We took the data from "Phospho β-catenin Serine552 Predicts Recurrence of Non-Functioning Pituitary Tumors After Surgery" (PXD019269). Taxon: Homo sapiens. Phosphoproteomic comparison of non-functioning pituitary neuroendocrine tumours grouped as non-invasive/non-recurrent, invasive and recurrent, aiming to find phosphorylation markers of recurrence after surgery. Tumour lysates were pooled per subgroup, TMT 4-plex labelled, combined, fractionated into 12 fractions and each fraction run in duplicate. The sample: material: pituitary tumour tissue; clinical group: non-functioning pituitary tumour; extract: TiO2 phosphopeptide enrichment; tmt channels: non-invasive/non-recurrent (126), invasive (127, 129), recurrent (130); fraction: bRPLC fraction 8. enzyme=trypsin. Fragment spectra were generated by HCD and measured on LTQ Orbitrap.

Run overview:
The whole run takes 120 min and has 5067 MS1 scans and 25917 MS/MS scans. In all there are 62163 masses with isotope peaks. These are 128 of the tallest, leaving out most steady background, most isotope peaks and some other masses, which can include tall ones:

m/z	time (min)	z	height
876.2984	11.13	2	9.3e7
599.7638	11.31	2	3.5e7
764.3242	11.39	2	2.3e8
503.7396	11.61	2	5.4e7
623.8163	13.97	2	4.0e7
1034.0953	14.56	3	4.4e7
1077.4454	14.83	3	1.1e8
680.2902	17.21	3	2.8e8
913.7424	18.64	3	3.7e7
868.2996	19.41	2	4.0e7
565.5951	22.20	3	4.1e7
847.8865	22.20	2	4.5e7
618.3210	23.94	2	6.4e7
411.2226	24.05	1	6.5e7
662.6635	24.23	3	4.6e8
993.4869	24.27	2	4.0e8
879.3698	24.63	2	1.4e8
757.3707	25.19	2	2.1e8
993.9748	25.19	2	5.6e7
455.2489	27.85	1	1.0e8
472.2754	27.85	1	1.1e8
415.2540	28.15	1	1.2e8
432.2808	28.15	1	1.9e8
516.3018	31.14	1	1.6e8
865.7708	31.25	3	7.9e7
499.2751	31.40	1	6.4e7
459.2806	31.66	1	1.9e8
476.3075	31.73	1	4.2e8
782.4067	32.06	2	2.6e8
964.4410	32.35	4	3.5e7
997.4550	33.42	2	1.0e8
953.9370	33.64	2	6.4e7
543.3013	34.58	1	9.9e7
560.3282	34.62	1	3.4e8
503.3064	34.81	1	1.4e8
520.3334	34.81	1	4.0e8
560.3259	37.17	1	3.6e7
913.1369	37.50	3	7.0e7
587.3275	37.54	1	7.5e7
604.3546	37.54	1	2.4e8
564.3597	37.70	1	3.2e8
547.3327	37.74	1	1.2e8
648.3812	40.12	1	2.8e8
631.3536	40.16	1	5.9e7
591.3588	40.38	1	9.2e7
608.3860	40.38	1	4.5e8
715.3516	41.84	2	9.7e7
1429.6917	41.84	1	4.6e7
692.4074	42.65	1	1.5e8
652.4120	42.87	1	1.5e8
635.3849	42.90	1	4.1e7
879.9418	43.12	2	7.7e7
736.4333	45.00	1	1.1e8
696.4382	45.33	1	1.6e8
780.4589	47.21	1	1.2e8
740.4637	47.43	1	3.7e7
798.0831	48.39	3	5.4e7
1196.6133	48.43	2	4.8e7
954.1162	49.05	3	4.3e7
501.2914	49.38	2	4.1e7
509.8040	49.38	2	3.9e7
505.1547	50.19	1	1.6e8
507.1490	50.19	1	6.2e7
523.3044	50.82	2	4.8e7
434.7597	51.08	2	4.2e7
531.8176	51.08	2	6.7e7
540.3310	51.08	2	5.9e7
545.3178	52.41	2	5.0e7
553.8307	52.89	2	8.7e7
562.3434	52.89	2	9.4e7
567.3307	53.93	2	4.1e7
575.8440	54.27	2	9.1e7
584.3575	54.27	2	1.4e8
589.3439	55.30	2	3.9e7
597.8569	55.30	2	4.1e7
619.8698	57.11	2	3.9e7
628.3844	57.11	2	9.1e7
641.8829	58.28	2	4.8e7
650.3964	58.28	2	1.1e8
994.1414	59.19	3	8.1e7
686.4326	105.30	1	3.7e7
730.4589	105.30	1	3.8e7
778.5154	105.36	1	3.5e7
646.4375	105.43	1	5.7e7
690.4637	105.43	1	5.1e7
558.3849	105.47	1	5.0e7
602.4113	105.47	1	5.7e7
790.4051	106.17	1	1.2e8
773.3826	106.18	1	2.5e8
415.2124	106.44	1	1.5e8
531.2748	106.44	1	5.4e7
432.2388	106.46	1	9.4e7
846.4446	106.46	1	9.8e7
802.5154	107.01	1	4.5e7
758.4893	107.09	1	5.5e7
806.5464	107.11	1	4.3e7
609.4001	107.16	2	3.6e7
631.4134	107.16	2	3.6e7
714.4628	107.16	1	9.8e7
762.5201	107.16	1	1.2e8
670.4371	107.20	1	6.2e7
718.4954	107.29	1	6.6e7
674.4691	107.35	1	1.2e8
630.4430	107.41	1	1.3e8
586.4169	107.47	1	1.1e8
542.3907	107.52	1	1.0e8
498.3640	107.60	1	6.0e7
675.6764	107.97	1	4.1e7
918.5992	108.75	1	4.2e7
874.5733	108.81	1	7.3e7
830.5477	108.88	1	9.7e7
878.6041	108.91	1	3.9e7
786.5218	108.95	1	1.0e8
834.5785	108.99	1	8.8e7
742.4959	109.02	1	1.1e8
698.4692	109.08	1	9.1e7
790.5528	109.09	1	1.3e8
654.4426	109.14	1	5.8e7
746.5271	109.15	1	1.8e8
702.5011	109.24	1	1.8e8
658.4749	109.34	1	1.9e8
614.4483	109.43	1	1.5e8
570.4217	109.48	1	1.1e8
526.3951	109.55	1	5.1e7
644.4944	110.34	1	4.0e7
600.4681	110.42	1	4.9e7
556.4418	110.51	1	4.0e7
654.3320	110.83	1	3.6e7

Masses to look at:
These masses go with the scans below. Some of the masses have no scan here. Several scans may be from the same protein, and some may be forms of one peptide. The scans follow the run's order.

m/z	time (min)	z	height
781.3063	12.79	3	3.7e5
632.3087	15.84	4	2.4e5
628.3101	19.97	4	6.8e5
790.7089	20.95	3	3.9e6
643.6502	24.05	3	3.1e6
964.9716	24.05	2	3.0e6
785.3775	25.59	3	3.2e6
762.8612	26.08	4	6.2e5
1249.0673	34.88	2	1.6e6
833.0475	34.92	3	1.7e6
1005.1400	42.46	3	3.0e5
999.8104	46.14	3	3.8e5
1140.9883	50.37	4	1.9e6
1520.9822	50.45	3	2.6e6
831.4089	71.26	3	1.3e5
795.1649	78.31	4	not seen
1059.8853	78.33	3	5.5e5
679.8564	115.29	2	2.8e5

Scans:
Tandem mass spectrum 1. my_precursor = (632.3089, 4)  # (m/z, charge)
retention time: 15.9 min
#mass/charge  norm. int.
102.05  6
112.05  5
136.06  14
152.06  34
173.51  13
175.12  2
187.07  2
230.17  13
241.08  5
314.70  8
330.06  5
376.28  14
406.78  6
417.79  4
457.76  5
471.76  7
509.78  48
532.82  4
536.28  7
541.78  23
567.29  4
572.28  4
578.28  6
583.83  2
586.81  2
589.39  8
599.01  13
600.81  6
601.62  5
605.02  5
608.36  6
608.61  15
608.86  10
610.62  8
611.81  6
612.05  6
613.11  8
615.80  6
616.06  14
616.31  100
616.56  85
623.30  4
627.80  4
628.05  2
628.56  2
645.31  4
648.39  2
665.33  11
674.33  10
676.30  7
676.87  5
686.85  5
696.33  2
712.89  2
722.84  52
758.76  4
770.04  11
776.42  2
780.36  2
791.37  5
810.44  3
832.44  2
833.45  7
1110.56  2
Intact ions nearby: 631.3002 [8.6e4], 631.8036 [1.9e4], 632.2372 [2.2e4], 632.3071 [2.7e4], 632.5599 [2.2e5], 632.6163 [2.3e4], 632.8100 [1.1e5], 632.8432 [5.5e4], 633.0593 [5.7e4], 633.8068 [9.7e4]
Best hit: [+229.1629]-RLEGQEEEEDNRDSSM[+15.9949]K[+229.1629]
How sure: 0.99
Peak labels:
y1+	376.28
y7++	541.78
b3++	314.70
b6++	471.76
b7++	536.28
b8++	600.81
b9++	665.33
b10++	722.84
b12+++	572.28
b13+++	610.62
y7-CH4SO++	509.78
precursor-CH4SO++++	616.31
precursor-H2O++++	627.80
precursor-NH3++++	628.05
imm E	102.05
cleaved tag	230.17
precursor-CH4SO++++ M+1	616.56

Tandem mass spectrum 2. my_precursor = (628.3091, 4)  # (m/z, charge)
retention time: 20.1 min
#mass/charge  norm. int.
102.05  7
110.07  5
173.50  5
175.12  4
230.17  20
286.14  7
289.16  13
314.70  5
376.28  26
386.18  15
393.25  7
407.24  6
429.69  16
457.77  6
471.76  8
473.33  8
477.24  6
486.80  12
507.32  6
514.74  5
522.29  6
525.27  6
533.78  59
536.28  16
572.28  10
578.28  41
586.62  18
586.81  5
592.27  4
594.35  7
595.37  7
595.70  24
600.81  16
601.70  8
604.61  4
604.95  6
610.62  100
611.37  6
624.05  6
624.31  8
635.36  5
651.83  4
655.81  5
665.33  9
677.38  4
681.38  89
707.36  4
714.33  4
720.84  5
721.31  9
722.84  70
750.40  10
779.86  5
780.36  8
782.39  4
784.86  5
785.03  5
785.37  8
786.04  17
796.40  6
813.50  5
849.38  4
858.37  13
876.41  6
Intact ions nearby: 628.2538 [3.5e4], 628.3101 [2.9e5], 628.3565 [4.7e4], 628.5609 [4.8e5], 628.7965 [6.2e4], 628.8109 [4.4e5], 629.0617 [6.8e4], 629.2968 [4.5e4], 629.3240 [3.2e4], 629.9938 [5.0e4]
Against scan 1, the neutral mass is about 16.00 Da lighter. Recurring here: scan 1's b6++, b7++, b8++, b9++, b10++, b12+++, b13+++ and y1+. Moved by the same mass, divided by the ion's charge: scan 1's y7++ to 533.78.
Best hit: [+229.1629]-RLEGQEEEEDNRDSSMK[+229.1629]
How sure: 0.99
Peak labels:
y1+	376.28
y2+	507.32
y3+	594.35
y4+	681.38
y5+	796.40
y7++	533.78
y9++	655.81
y11++	784.86
y12++	849.38
b3++	314.70
b5++	407.24
b6++	471.76
b7++	536.28
b8++	600.81
b9++	665.33
b10++	722.84
b11++	779.86
b12+++	572.28
b13+++	610.62
y3-NH3++	289.16
y7-NH3++	525.27
b3-NH3+	611.37
b10-NH3++	714.33
precursor-NH3++++	624.05
internal-DNR	386.18
imm E	102.05
cleaved tag	230.17
precursor-NH3++++ M+1	624.31
b11++ M+1	780.36

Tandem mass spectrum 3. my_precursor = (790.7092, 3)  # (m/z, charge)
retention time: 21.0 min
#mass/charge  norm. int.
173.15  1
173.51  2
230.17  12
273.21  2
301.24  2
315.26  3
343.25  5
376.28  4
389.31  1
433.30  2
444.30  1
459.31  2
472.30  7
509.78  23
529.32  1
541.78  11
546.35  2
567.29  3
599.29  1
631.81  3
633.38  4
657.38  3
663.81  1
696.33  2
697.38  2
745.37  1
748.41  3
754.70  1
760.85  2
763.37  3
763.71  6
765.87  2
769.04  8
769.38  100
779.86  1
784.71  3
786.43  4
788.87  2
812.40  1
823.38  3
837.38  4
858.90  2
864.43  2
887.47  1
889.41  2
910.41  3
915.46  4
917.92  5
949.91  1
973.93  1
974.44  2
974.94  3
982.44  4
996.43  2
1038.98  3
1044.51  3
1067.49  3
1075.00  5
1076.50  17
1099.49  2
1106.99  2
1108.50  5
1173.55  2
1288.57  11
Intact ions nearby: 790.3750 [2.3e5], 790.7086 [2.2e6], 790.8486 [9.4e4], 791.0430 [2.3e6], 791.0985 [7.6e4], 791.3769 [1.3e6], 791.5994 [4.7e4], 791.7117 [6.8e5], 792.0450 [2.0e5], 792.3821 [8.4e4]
Best hit: [+229.1629]-LEGQEEEEDNRDSSM[+15.9949]K[+229.1629]
How sure: 0.99
Peak labels:
y1+	376.28
y4+	697.38
y5+	812.40
y7++	541.78
y8++	599.29
y9++	663.81
y14++	949.91
b1+	343.25
b2+	472.30
b3+	529.32
b4+	657.38
b6+	915.46
b7+	1044.51
b8+	1173.55
b9+	1288.57
b11++	779.86
b12++	837.38
y2-CH4SO+	459.31
y3-CH4SO+	546.35
y4-CH4SO+	633.38
y5-CH4SO+	748.41
y7-CH4SO++	509.78
y8-CH4SO++	567.29
y9-CH4SO++	631.81
y14-CH4SO++	917.92
a1+	315.26
a2+	444.30
a6+	887.47
precursor-CH4SO+++	769.38
precursor-H2O+++	784.71
cleaved tag	230.17

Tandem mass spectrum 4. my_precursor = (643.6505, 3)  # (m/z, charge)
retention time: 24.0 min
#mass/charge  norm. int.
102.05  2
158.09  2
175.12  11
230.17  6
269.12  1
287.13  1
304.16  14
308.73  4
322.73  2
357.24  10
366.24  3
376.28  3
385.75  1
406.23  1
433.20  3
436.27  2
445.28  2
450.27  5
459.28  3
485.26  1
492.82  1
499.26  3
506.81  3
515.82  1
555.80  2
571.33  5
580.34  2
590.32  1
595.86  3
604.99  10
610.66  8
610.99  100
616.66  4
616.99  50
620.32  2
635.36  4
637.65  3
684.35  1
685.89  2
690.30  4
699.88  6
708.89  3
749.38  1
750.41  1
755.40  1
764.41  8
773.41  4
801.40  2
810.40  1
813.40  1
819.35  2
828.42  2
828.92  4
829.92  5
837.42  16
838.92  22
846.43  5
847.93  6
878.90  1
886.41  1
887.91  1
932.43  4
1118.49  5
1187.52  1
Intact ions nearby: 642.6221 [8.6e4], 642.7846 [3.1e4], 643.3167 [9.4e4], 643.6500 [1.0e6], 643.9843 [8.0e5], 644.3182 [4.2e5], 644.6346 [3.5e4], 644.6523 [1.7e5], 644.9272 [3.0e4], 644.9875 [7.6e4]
Best hit: [+229.1629]-GK[+229.1629]S[+79.9663]GELEQEEER
How sure: 0.99
Peak labels:
y1+	175.12
y2+	304.16
y3+	433.20
y5+	690.30
y6+	819.35
y7+	932.43
y9+	1118.49
b2++	322.73
b3++	406.23
b5++	499.26
b6++	555.80
b7++	620.32
b8++	684.35
b10++	813.40
y1-NH3+	158.09
y2-NH3+	287.13
y10-H3PO4+	1187.52
b3-H3PO4++	357.24
b4-H3PO4++	385.75
b5-H3PO4++	450.27
b6-H3PO4++	506.81
b7-H3PO4++	571.33
b8-H3PO4++	635.36
b9-H3PO4++	699.88
b10-H3PO4++	764.41
b11-H3PO4++	828.92
precursor-H3PO4+++	610.99
precursor-H2O+++	637.65
imm E	102.05
cleaved tag	230.17

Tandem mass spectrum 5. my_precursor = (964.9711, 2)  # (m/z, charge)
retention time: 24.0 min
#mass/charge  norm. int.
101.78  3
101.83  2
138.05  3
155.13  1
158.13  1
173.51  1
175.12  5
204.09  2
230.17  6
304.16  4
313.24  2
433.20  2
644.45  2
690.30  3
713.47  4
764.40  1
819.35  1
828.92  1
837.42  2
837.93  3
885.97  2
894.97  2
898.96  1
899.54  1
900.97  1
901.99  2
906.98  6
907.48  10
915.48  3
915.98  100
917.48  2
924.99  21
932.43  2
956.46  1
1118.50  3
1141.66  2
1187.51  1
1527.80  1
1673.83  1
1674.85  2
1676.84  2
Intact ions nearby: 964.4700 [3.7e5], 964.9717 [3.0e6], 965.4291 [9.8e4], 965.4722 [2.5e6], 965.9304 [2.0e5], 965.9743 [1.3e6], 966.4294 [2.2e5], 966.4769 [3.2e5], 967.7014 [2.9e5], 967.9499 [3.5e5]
Same neutral mass as scan 4, in a different charge state and at about the same time. The peaks in common include that scan's y1+, y2+, y3+, y5+, y6+, y7+ and y9+.
Best hit: [+229.1629]-GK[+229.1629]S[+79.9663]GELEQEEER
How sure: 0.99
Peak labels:
y1+	175.12
y2+	304.16
y3+	433.20
y5+	690.30
y6+	819.35
y7+	932.43
y9+	1118.50
b2+	644.45
y10-H3PO4+	1187.51
b3-H3PO4+	713.47
b5-H3PO4+	899.54
b7-H3PO4+	1141.66
b10-H3PO4+	1527.80
b10-H3PO4++	764.40
b11-H3PO4++	828.92
precursor-H3PO4++	915.98
precursor-NH3++	956.46
cleaved tag	230.17

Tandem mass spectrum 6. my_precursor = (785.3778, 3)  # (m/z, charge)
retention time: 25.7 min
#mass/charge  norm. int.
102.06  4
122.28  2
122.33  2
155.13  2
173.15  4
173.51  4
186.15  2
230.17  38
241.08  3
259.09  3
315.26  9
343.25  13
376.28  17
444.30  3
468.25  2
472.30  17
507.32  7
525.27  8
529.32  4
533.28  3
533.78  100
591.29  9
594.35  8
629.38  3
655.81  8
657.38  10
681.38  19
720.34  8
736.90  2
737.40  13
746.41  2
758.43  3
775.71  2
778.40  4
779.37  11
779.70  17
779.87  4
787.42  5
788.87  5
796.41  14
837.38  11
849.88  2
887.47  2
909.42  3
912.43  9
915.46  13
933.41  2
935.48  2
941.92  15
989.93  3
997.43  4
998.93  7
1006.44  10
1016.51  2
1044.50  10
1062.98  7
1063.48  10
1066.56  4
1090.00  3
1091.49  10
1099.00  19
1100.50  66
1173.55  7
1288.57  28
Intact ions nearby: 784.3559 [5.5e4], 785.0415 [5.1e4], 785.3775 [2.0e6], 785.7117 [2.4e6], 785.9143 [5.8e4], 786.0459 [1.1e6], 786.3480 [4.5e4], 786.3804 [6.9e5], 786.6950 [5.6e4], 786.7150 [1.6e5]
Against scan 3, the neutral mass is about 15.99 Da lighter. Shared peaks include that scan's b4+, b6+, b7+, b8+, b9+, b11++, b12++ and y1+. Shifted by that mass, divided by the ion's charge: scan 3's y4+ to 681.38, y5+ to 796.41, y7++ to 533.78, y8++ to 591.29, y9++ to 655.81.
Best hit: [+229.1629]-LEGQEEEEDNRDSSMK[+229.1629]
How sure: 0.99
Peak labels:
y1+	376.28
y2+	507.32
y3+	594.35
y4+	681.38
y5+	796.41
y7+	1066.56
y7++	533.78
y8++	591.29
y9++	655.81
y10++	720.34
y14++	941.92
y15++	1006.44
b1+	343.25
b2+	472.30
b3+	529.32
b4+	657.38
b6+	915.46
b7+	1044.50
b8+	1173.55
b9+	1288.57
b11++	779.87
b12++	837.38
b15++	989.93
y5-H2O+	778.40
y6-NH3+	935.48
y6-NH3++	468.25
y7-NH3++	525.27
y14-NH3++	933.41
y15-H2O++	997.43
a1+	315.26
a2+	444.30
a4+	629.38
a6+	887.47
a7+	1016.51
precursor-H2O+++	779.37
precursor-NH3+++	779.70
internal-EE-H2O	241.08
internal-EE	259.09
imm E	102.06
cleaved tag	230.17

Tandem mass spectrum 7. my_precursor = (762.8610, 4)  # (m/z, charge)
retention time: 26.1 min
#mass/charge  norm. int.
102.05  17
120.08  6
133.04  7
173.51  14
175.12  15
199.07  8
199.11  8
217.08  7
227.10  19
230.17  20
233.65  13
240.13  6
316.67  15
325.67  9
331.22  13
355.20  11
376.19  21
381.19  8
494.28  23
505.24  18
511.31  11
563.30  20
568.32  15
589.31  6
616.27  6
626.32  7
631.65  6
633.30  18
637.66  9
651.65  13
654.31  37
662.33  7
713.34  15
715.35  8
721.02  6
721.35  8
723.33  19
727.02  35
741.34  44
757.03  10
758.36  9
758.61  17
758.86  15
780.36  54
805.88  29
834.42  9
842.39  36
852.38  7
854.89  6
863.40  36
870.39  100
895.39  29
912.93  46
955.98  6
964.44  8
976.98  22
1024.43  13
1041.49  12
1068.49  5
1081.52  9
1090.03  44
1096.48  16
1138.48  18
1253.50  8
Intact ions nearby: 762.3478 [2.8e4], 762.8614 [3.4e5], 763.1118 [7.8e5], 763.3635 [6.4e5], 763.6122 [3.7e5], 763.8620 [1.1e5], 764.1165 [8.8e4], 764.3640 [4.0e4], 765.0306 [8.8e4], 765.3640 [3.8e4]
Best hit: TYC[+57.0215]SEPEK[+229.1629]VDK[+229.1629]DNEDFQESNR
How sure: 0.99
Peak labels:
y1+	175.12
y3+	376.19
y4+	505.24
y5+	633.30
y6+	780.36
y7+	895.39
y8+	1024.43
y9+	1138.48
y10+	1253.50
y11++	805.88
y12++	863.40
y13++	912.93
b9++	662.33
b12++	955.98
b12+++	637.66
b15+++	757.03
y5-NH3+	616.27
y12-NH3++	854.89
precursor-H2O++++	758.36
precursor-NH3++++	758.61
imm E	102.05
imm F	120.08
imm C(cam)	133.04
cleaved tag	230.17
precursor-NH3++++ M+1	758.86

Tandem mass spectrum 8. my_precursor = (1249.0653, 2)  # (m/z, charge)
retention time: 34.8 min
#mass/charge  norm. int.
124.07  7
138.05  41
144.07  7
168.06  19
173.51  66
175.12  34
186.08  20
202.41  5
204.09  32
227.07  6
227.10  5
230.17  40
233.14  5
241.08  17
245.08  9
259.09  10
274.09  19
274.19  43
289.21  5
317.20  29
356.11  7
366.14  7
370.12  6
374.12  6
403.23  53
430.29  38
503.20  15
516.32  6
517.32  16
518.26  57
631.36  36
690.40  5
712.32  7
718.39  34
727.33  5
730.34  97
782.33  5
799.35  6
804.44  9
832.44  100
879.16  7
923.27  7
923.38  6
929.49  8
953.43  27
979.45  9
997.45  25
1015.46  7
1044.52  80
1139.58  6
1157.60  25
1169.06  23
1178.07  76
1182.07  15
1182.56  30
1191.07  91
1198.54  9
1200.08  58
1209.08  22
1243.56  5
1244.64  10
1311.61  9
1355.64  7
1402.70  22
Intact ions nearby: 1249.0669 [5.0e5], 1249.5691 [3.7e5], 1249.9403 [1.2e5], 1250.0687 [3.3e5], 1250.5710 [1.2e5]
Best hit: [+229.1629]-SLSNSNPDISGTPTS[+79.9663]PDDEVR
How sure: 0.98
Peak labels:
y1+	175.12
y2+	274.19
y3+	403.23
y4+	518.26
y6+	730.34
b1+	317.20
b2+	430.29
b3+	517.32
b4+	631.36
b5+	718.39
b6+	832.44
b7+	929.49
b8+	1044.52
b9+	1157.60
b10+	1244.64
b12+	1402.70
y6-H2O+	712.32
y7-H3PO4+	799.35
y9-H3PO4+	997.45
y13-H3PO4+	1355.64
a1+	289.21
a5+	690.40
a6+	804.44
precursor-H3PO4++	1200.08
internal-DE-H2O	227.07
internal-DE	245.08
cleaved tag	230.17

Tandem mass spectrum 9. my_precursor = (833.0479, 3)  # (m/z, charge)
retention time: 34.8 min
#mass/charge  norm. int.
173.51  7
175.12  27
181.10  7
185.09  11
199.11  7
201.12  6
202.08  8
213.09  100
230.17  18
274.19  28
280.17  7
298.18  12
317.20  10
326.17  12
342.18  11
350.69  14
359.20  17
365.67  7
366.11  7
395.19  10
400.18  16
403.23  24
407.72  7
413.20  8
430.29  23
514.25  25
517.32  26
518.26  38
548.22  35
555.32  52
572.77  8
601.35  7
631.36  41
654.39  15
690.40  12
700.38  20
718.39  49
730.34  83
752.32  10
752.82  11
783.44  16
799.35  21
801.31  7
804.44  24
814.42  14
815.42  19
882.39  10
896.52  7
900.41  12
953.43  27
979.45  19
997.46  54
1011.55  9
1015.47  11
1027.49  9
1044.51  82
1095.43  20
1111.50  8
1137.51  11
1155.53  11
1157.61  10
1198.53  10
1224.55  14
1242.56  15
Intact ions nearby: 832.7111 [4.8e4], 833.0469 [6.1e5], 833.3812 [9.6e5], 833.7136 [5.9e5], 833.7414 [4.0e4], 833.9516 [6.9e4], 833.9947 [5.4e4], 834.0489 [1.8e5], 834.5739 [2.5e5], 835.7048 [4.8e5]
Same neutral mass as scan 8, in a different charge state and at about the same time. The peaks in common include scan 8's b5+, b8+, b9+, y1+, y2+, y3+, y4+ and y6+.
Best hit: [+229.1629]-SLSNSNPDISGTPTS[+79.9663]PDDEVR
How sure: 0.98
Peak labels:
y1+	175.12
y2+	274.19
y3+	403.23
y4+	518.26
y6+	730.34
y6++	365.67
y9+	1095.43
y9++	548.22
b1+	317.20
b2+	430.29
b3+	517.32
b4+	631.36
b5+	718.39
b8+	1044.51
b9+	1157.61
y7-H3PO4+	799.35
y7-H3PO4++	400.18
y8-H3PO4+	900.41
y9-H3PO4+	997.46
y11-H3PO4+	1155.53
y12-H3PO4+	1242.56
b5-H2O+	700.38
b6-H2O+	814.42
b6-NH3+	815.42
b8-NH3+	1027.49
a5+	690.40
internal-TP-H2O	181.10
internal-PD-CO	185.09
internal-TP	199.11
internal-LS	201.12
internal-SN	202.08
internal-PD	213.09
internal-PDI	326.17
internal-PTS[+79.9663]	366.11
internal-PDIS	413.20
cleaved tag	230.17

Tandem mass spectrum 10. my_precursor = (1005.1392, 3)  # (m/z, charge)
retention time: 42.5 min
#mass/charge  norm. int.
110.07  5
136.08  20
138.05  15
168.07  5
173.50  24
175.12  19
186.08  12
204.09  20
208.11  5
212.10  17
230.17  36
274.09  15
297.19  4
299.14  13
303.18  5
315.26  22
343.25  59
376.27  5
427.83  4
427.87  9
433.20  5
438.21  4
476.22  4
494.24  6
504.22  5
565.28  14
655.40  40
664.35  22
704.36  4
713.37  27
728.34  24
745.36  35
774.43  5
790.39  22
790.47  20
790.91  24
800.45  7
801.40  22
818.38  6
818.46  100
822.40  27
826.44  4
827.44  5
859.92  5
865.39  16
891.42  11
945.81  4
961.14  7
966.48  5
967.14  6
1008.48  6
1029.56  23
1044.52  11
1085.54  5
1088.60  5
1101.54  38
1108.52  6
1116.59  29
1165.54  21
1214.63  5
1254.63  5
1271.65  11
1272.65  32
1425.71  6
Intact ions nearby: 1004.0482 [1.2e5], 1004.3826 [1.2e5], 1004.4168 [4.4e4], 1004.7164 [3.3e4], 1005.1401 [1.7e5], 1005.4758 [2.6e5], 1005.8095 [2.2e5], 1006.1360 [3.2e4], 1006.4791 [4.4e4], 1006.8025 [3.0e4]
Best hit: [+229.1629]-LPNTYPNSSS[+79.9663]PGPGGLGGSVHYATM[+15.9949]AR
How sure: 0.80
Competing matches: [+229.1629]-LPNTYPNSS[+79.9663]SPGPGGLGGSVHYATM[+15.9949]AR (prob. 0.15)
The doubt is over which residue is modified.
Peak labels, taking the likeliest candidate:
y1+	175.12
y4+	494.24
y5+	565.28
y6+	728.34
y7+	865.39
y7++	433.20
y10+	1108.52
y11+	1165.54
y15++	745.36
y17++	822.40
b1+	343.25
b4+	655.40
b5+	818.46
b7+	1029.56
b8+	1116.59
y7-CH4SO+	801.40
y10-CH4SO+	1044.52
y11-CH4SO+	1101.54
y12-CH4SO+	1214.63
y13-CH4SO+	1271.65
y15-CH4SO+	1425.71
y15-CH4SO++	713.37
b5-H2O+	800.45
b10-H3PO4+	1272.65
a1+	315.26
a8+	1088.60
internal-PN	212.10
internal-PNS	299.14
internal-PNTY	476.22
imm H	110.07
imm Y	136.08
cleaved tag	230.17

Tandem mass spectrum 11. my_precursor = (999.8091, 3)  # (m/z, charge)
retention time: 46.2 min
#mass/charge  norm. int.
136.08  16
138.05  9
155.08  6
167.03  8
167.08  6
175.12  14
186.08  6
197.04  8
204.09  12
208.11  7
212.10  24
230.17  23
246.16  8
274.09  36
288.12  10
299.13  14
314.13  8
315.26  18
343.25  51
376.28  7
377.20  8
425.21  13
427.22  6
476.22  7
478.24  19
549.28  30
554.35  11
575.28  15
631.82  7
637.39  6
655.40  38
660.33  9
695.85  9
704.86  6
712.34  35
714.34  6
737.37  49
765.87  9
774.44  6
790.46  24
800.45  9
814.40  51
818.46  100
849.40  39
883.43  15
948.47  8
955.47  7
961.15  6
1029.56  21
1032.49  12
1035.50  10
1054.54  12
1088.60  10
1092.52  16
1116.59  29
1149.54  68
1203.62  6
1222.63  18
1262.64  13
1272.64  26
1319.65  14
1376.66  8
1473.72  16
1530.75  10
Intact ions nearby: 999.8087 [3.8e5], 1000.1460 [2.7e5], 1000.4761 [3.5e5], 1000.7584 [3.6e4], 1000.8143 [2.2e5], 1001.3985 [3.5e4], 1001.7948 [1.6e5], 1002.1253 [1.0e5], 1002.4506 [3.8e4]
Best hit: [+229.1629]-LPNTYPNSSS[+79.9663]PGPGGLGGSVHYATMAR
How sure: 0.95
Peak labels:
y1+	175.12
y2+	246.16
y3+	377.20
y4+	478.24
y5+	549.28
y6+	712.34
y7+	849.40
y7++	425.21
y8+	948.47
y9+	1035.50
y10+	1092.52
y11+	1149.54
y11++	575.28
y12+	1262.64
y12++	631.82
y13+	1319.65
y13++	660.33
y14+	1376.66
y15+	1473.72
y15++	737.37
y16+	1530.75
y16++	765.87
y17++	814.40
b1+	343.25
b3+	554.35
b4+	655.40
b5+	818.46
b7+	1029.56
b8+	1116.59
b9+	1203.62
b4-H2O+	637.39
b5-H2O+	800.45
b10-H3PO4+	1272.64
a1+	315.26
a5+	790.46
a8+	1088.60
internal-PG	155.08
internal-PN	212.10
internal-PNS	299.13
imm Y	136.08
cleaved tag	230.17

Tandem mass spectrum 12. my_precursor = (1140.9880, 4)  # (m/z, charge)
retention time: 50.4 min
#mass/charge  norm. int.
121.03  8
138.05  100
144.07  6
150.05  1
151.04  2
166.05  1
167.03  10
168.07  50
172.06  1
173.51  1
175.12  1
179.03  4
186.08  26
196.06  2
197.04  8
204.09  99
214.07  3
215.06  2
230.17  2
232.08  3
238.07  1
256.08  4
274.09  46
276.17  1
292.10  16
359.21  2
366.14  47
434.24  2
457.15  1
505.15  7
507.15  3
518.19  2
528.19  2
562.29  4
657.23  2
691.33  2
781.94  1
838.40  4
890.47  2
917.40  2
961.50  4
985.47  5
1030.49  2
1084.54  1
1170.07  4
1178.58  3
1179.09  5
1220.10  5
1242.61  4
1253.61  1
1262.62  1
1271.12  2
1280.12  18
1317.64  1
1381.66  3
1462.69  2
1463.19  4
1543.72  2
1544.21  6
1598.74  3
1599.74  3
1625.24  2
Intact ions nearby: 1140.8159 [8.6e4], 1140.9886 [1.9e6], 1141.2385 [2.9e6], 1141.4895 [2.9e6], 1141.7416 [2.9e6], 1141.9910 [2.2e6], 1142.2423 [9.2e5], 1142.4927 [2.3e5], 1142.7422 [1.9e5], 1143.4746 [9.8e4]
Best hit: [+229.1629]-EN[+2204.7724]LTAPGSDSAVFFEQGTTR
How sure: 0.90
Peak labels:
y1+	175.12
y2+	276.17
y4+	434.24
y5+	562.29
y6+	691.33
y7+	838.40
y8+	985.47
y9+	1084.54
y11+	1242.61
y15+	1598.74
b1+	359.21
ox HexNAc fragment	138.05
ox HexNAc fragment	144.07
ox HexNAc-2H2O	168.07
ox HexNAc-H2O	186.08
ox HexNAc	204.09
ox NeuAc-H2O	274.09
ox NeuAc	292.10
ox HexHexNAc	366.14
ox Hex2HexNAc	528.19
ox HexHexNAcNeuAc	657.23
Y0++	1178.58
Y1++	1280.12
Y2++	1381.66
Y3++	1462.69
Y4++	1543.72
cleaved tag	230.17
Y0++ M+1	1179.09
Y3++ M+1	1463.19
Y4++ M+1	1544.21
y15+ M+1	1599.74

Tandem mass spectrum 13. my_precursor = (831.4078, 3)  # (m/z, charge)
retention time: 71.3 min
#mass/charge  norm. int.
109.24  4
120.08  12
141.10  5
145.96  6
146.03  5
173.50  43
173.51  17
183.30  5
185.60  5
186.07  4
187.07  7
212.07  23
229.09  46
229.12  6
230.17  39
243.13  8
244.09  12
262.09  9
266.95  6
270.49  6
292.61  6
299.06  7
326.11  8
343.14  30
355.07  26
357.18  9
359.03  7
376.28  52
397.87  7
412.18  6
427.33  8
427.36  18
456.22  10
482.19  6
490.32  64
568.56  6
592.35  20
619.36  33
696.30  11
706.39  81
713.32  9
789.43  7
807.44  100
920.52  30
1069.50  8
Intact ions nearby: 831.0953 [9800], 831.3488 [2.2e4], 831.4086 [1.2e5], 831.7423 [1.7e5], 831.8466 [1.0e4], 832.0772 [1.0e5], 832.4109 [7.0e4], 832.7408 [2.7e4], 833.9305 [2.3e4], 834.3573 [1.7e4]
Best hit: NNNIDAAIENIENM[+15.9949]LTSENK[+229.1629]
How sure: 0.99
Peak labels:
y1+	376.28
y2+	490.32
y3+	619.36
y4+	706.39
y5+	807.44
y6+	920.52
b2+	229.09
b3+	343.14
b4+	456.22
b7+	713.32
b10+	1069.50
y5-H2O+	789.43
b2-NH3+	212.07
b3-NH3+	326.11
b7-NH3+	696.30
internal-DA	187.07
internal-ID	229.12
internal-IE	243.13
internal-EN	244.09
internal-NM[+15.9949]	262.09
internal-IEN	357.18
cleaved tag	230.17

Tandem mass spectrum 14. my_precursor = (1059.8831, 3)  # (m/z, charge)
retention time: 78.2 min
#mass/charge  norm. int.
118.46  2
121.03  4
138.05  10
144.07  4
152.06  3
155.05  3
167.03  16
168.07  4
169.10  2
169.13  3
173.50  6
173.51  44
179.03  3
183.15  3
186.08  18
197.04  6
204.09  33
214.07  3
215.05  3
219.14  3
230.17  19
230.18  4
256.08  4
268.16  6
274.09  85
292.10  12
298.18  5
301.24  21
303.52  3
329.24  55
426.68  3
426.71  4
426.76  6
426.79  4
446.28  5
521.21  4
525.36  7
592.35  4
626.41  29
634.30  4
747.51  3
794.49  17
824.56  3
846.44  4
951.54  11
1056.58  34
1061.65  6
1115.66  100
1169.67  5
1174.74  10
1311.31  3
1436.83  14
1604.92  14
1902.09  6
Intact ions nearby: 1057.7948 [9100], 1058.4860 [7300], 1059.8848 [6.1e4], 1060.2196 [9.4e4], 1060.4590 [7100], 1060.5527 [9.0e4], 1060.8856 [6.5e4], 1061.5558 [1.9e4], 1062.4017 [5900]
Best hit: [+229.1629]-VPVT[+947.3230]PAPAVIPILVIAC[+57.0215]DR
How sure: 0.90
Peak labels:
y4+	521.21
y5+	634.30
y7+	846.44
y9+	1056.58
y10+	1169.67
y13+	1436.83
y15+	1604.92
y18+	1902.09
y18++	951.54
b1+	329.24
b3+	525.36
b4+	626.41
b6+	794.49
b9+	1061.65
b10+	1174.74
a1+	301.24
ox HexNAc fragment	138.05
ox HexNAc fragment	144.07
ox HexNAc-2H2O	168.07
ox HexNAc-H2O	186.08
ox HexNAc	204.09
ox NeuAc-H2O	274.09
ox NeuAc	292.10
Y0++	1115.66
internal-PA	169.10
internal-PAV	268.16
internal-PVT	298.18
cleaved tag	230.17

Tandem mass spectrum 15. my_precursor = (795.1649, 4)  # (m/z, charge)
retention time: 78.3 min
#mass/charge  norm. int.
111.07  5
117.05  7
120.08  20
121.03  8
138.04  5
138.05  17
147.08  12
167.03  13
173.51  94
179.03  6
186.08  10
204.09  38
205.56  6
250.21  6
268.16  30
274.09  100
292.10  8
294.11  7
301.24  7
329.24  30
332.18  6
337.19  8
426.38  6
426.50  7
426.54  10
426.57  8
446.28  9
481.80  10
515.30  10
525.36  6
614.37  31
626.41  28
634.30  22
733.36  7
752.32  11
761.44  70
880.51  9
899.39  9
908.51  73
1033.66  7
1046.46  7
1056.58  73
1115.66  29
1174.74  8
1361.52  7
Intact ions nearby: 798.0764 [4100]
Best hit: no peptide assigned

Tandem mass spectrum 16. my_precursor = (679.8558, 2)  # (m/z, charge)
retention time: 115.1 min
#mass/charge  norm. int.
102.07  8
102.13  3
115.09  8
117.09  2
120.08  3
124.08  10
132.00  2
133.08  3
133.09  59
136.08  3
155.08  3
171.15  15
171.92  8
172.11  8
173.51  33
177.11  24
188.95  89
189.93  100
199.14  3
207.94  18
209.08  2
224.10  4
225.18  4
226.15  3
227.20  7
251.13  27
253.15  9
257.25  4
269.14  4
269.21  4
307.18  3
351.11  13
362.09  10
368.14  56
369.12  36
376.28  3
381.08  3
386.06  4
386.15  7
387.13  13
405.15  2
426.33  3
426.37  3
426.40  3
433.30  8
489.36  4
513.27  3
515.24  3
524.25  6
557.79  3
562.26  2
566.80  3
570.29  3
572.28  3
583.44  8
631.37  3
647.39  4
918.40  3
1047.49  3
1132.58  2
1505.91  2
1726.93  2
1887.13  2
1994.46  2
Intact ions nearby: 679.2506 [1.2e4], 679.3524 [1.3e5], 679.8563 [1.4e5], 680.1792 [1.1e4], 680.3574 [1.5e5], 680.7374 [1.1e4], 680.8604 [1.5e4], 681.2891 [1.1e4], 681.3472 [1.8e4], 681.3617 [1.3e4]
Best hit: no reliable match

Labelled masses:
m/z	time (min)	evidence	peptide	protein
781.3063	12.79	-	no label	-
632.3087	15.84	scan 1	[+229.1629]-RLEGQEEEEDNRDSSM[+15.9949]K[+229.1629]	CHGA
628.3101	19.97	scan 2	[+229.1629]-RLEGQEEEEDNRDSSMK[+229.1629]	CHGA
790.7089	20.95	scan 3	[+229.1629]-LEGQEEEEDNRDSSM[+15.9949]K[+229.1629]	CHGA
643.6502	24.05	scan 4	[+229.1629]-GK[+229.1629]S[+79.9663]GELEQEEER	CHGA
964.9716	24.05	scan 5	[+229.1629]-GK[+229.1629]S[+79.9663]GELEQEEER	CHGA
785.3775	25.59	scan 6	[+229.1629]-LEGQEEEEDNRDSSMK[+229.1629]	CHGA
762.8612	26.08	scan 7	TYC[+57.0215]SEPEK[+229.1629]VDK[+229.1629]DNEDFQESNR	CP
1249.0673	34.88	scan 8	[+229.1629]-SLSNSNPDISGTPTS[+79.9663]PDDEVR	DOCK7
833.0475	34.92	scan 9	[+229.1629]-SLSNSNPDISGTPTS[+79.9663]PDDEVR	DOCK7
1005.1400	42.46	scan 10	[+229.1629]-LPNTYPNSSS[+79.9663]PGPGGLGGSVHYATM[+15.9949]AR (site uncertain)	DOCK7
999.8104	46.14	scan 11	[+229.1629]-LPNTYPNSSS[+79.9663]PGPGGLGGSVHYATMAR	DOCK7
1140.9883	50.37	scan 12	[+229.1629]-EN[+2204.7724]LTAPGSDSAVFFEQGTTR	CP
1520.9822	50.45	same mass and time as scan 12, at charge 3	[+229.1629]-EN[+2204.7724]LTAPGSDSAVFFEQGTTR	CP
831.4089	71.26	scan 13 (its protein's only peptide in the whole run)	NNNIDAAIENIENM[+15.9949]LTSENK[+229.1629]	LRPPRC (rests on one peptide)
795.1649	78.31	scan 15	no label	-
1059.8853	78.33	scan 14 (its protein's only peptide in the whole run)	[+229.1629]-VPVT[+947.3230]PAPAVIPILVIAC[+57.0215]DR	MGAT1 (rests on one peptide)
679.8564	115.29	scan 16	no label	-

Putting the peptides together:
- Scans 1, 2, 3, 4, 5 and 6: 3 peptides of Chromogranin-A (CHGA, P10645). These scans cover residues 320-331 and 357-373 of its 457 residues.
- Scans 7 and 12: 2 peptides of Ceruloplasmin (CP, P00450). These scans cover residues 238-258 and 396-415 of its 1065 residues.
- Scans 8, 9, 10 and 11: 2 peptides of Dedicator of cytokinesis protein 7 (DOCK7, Q96N67). These scans cover residues 855-881 and 896-916 of its 2140 residues.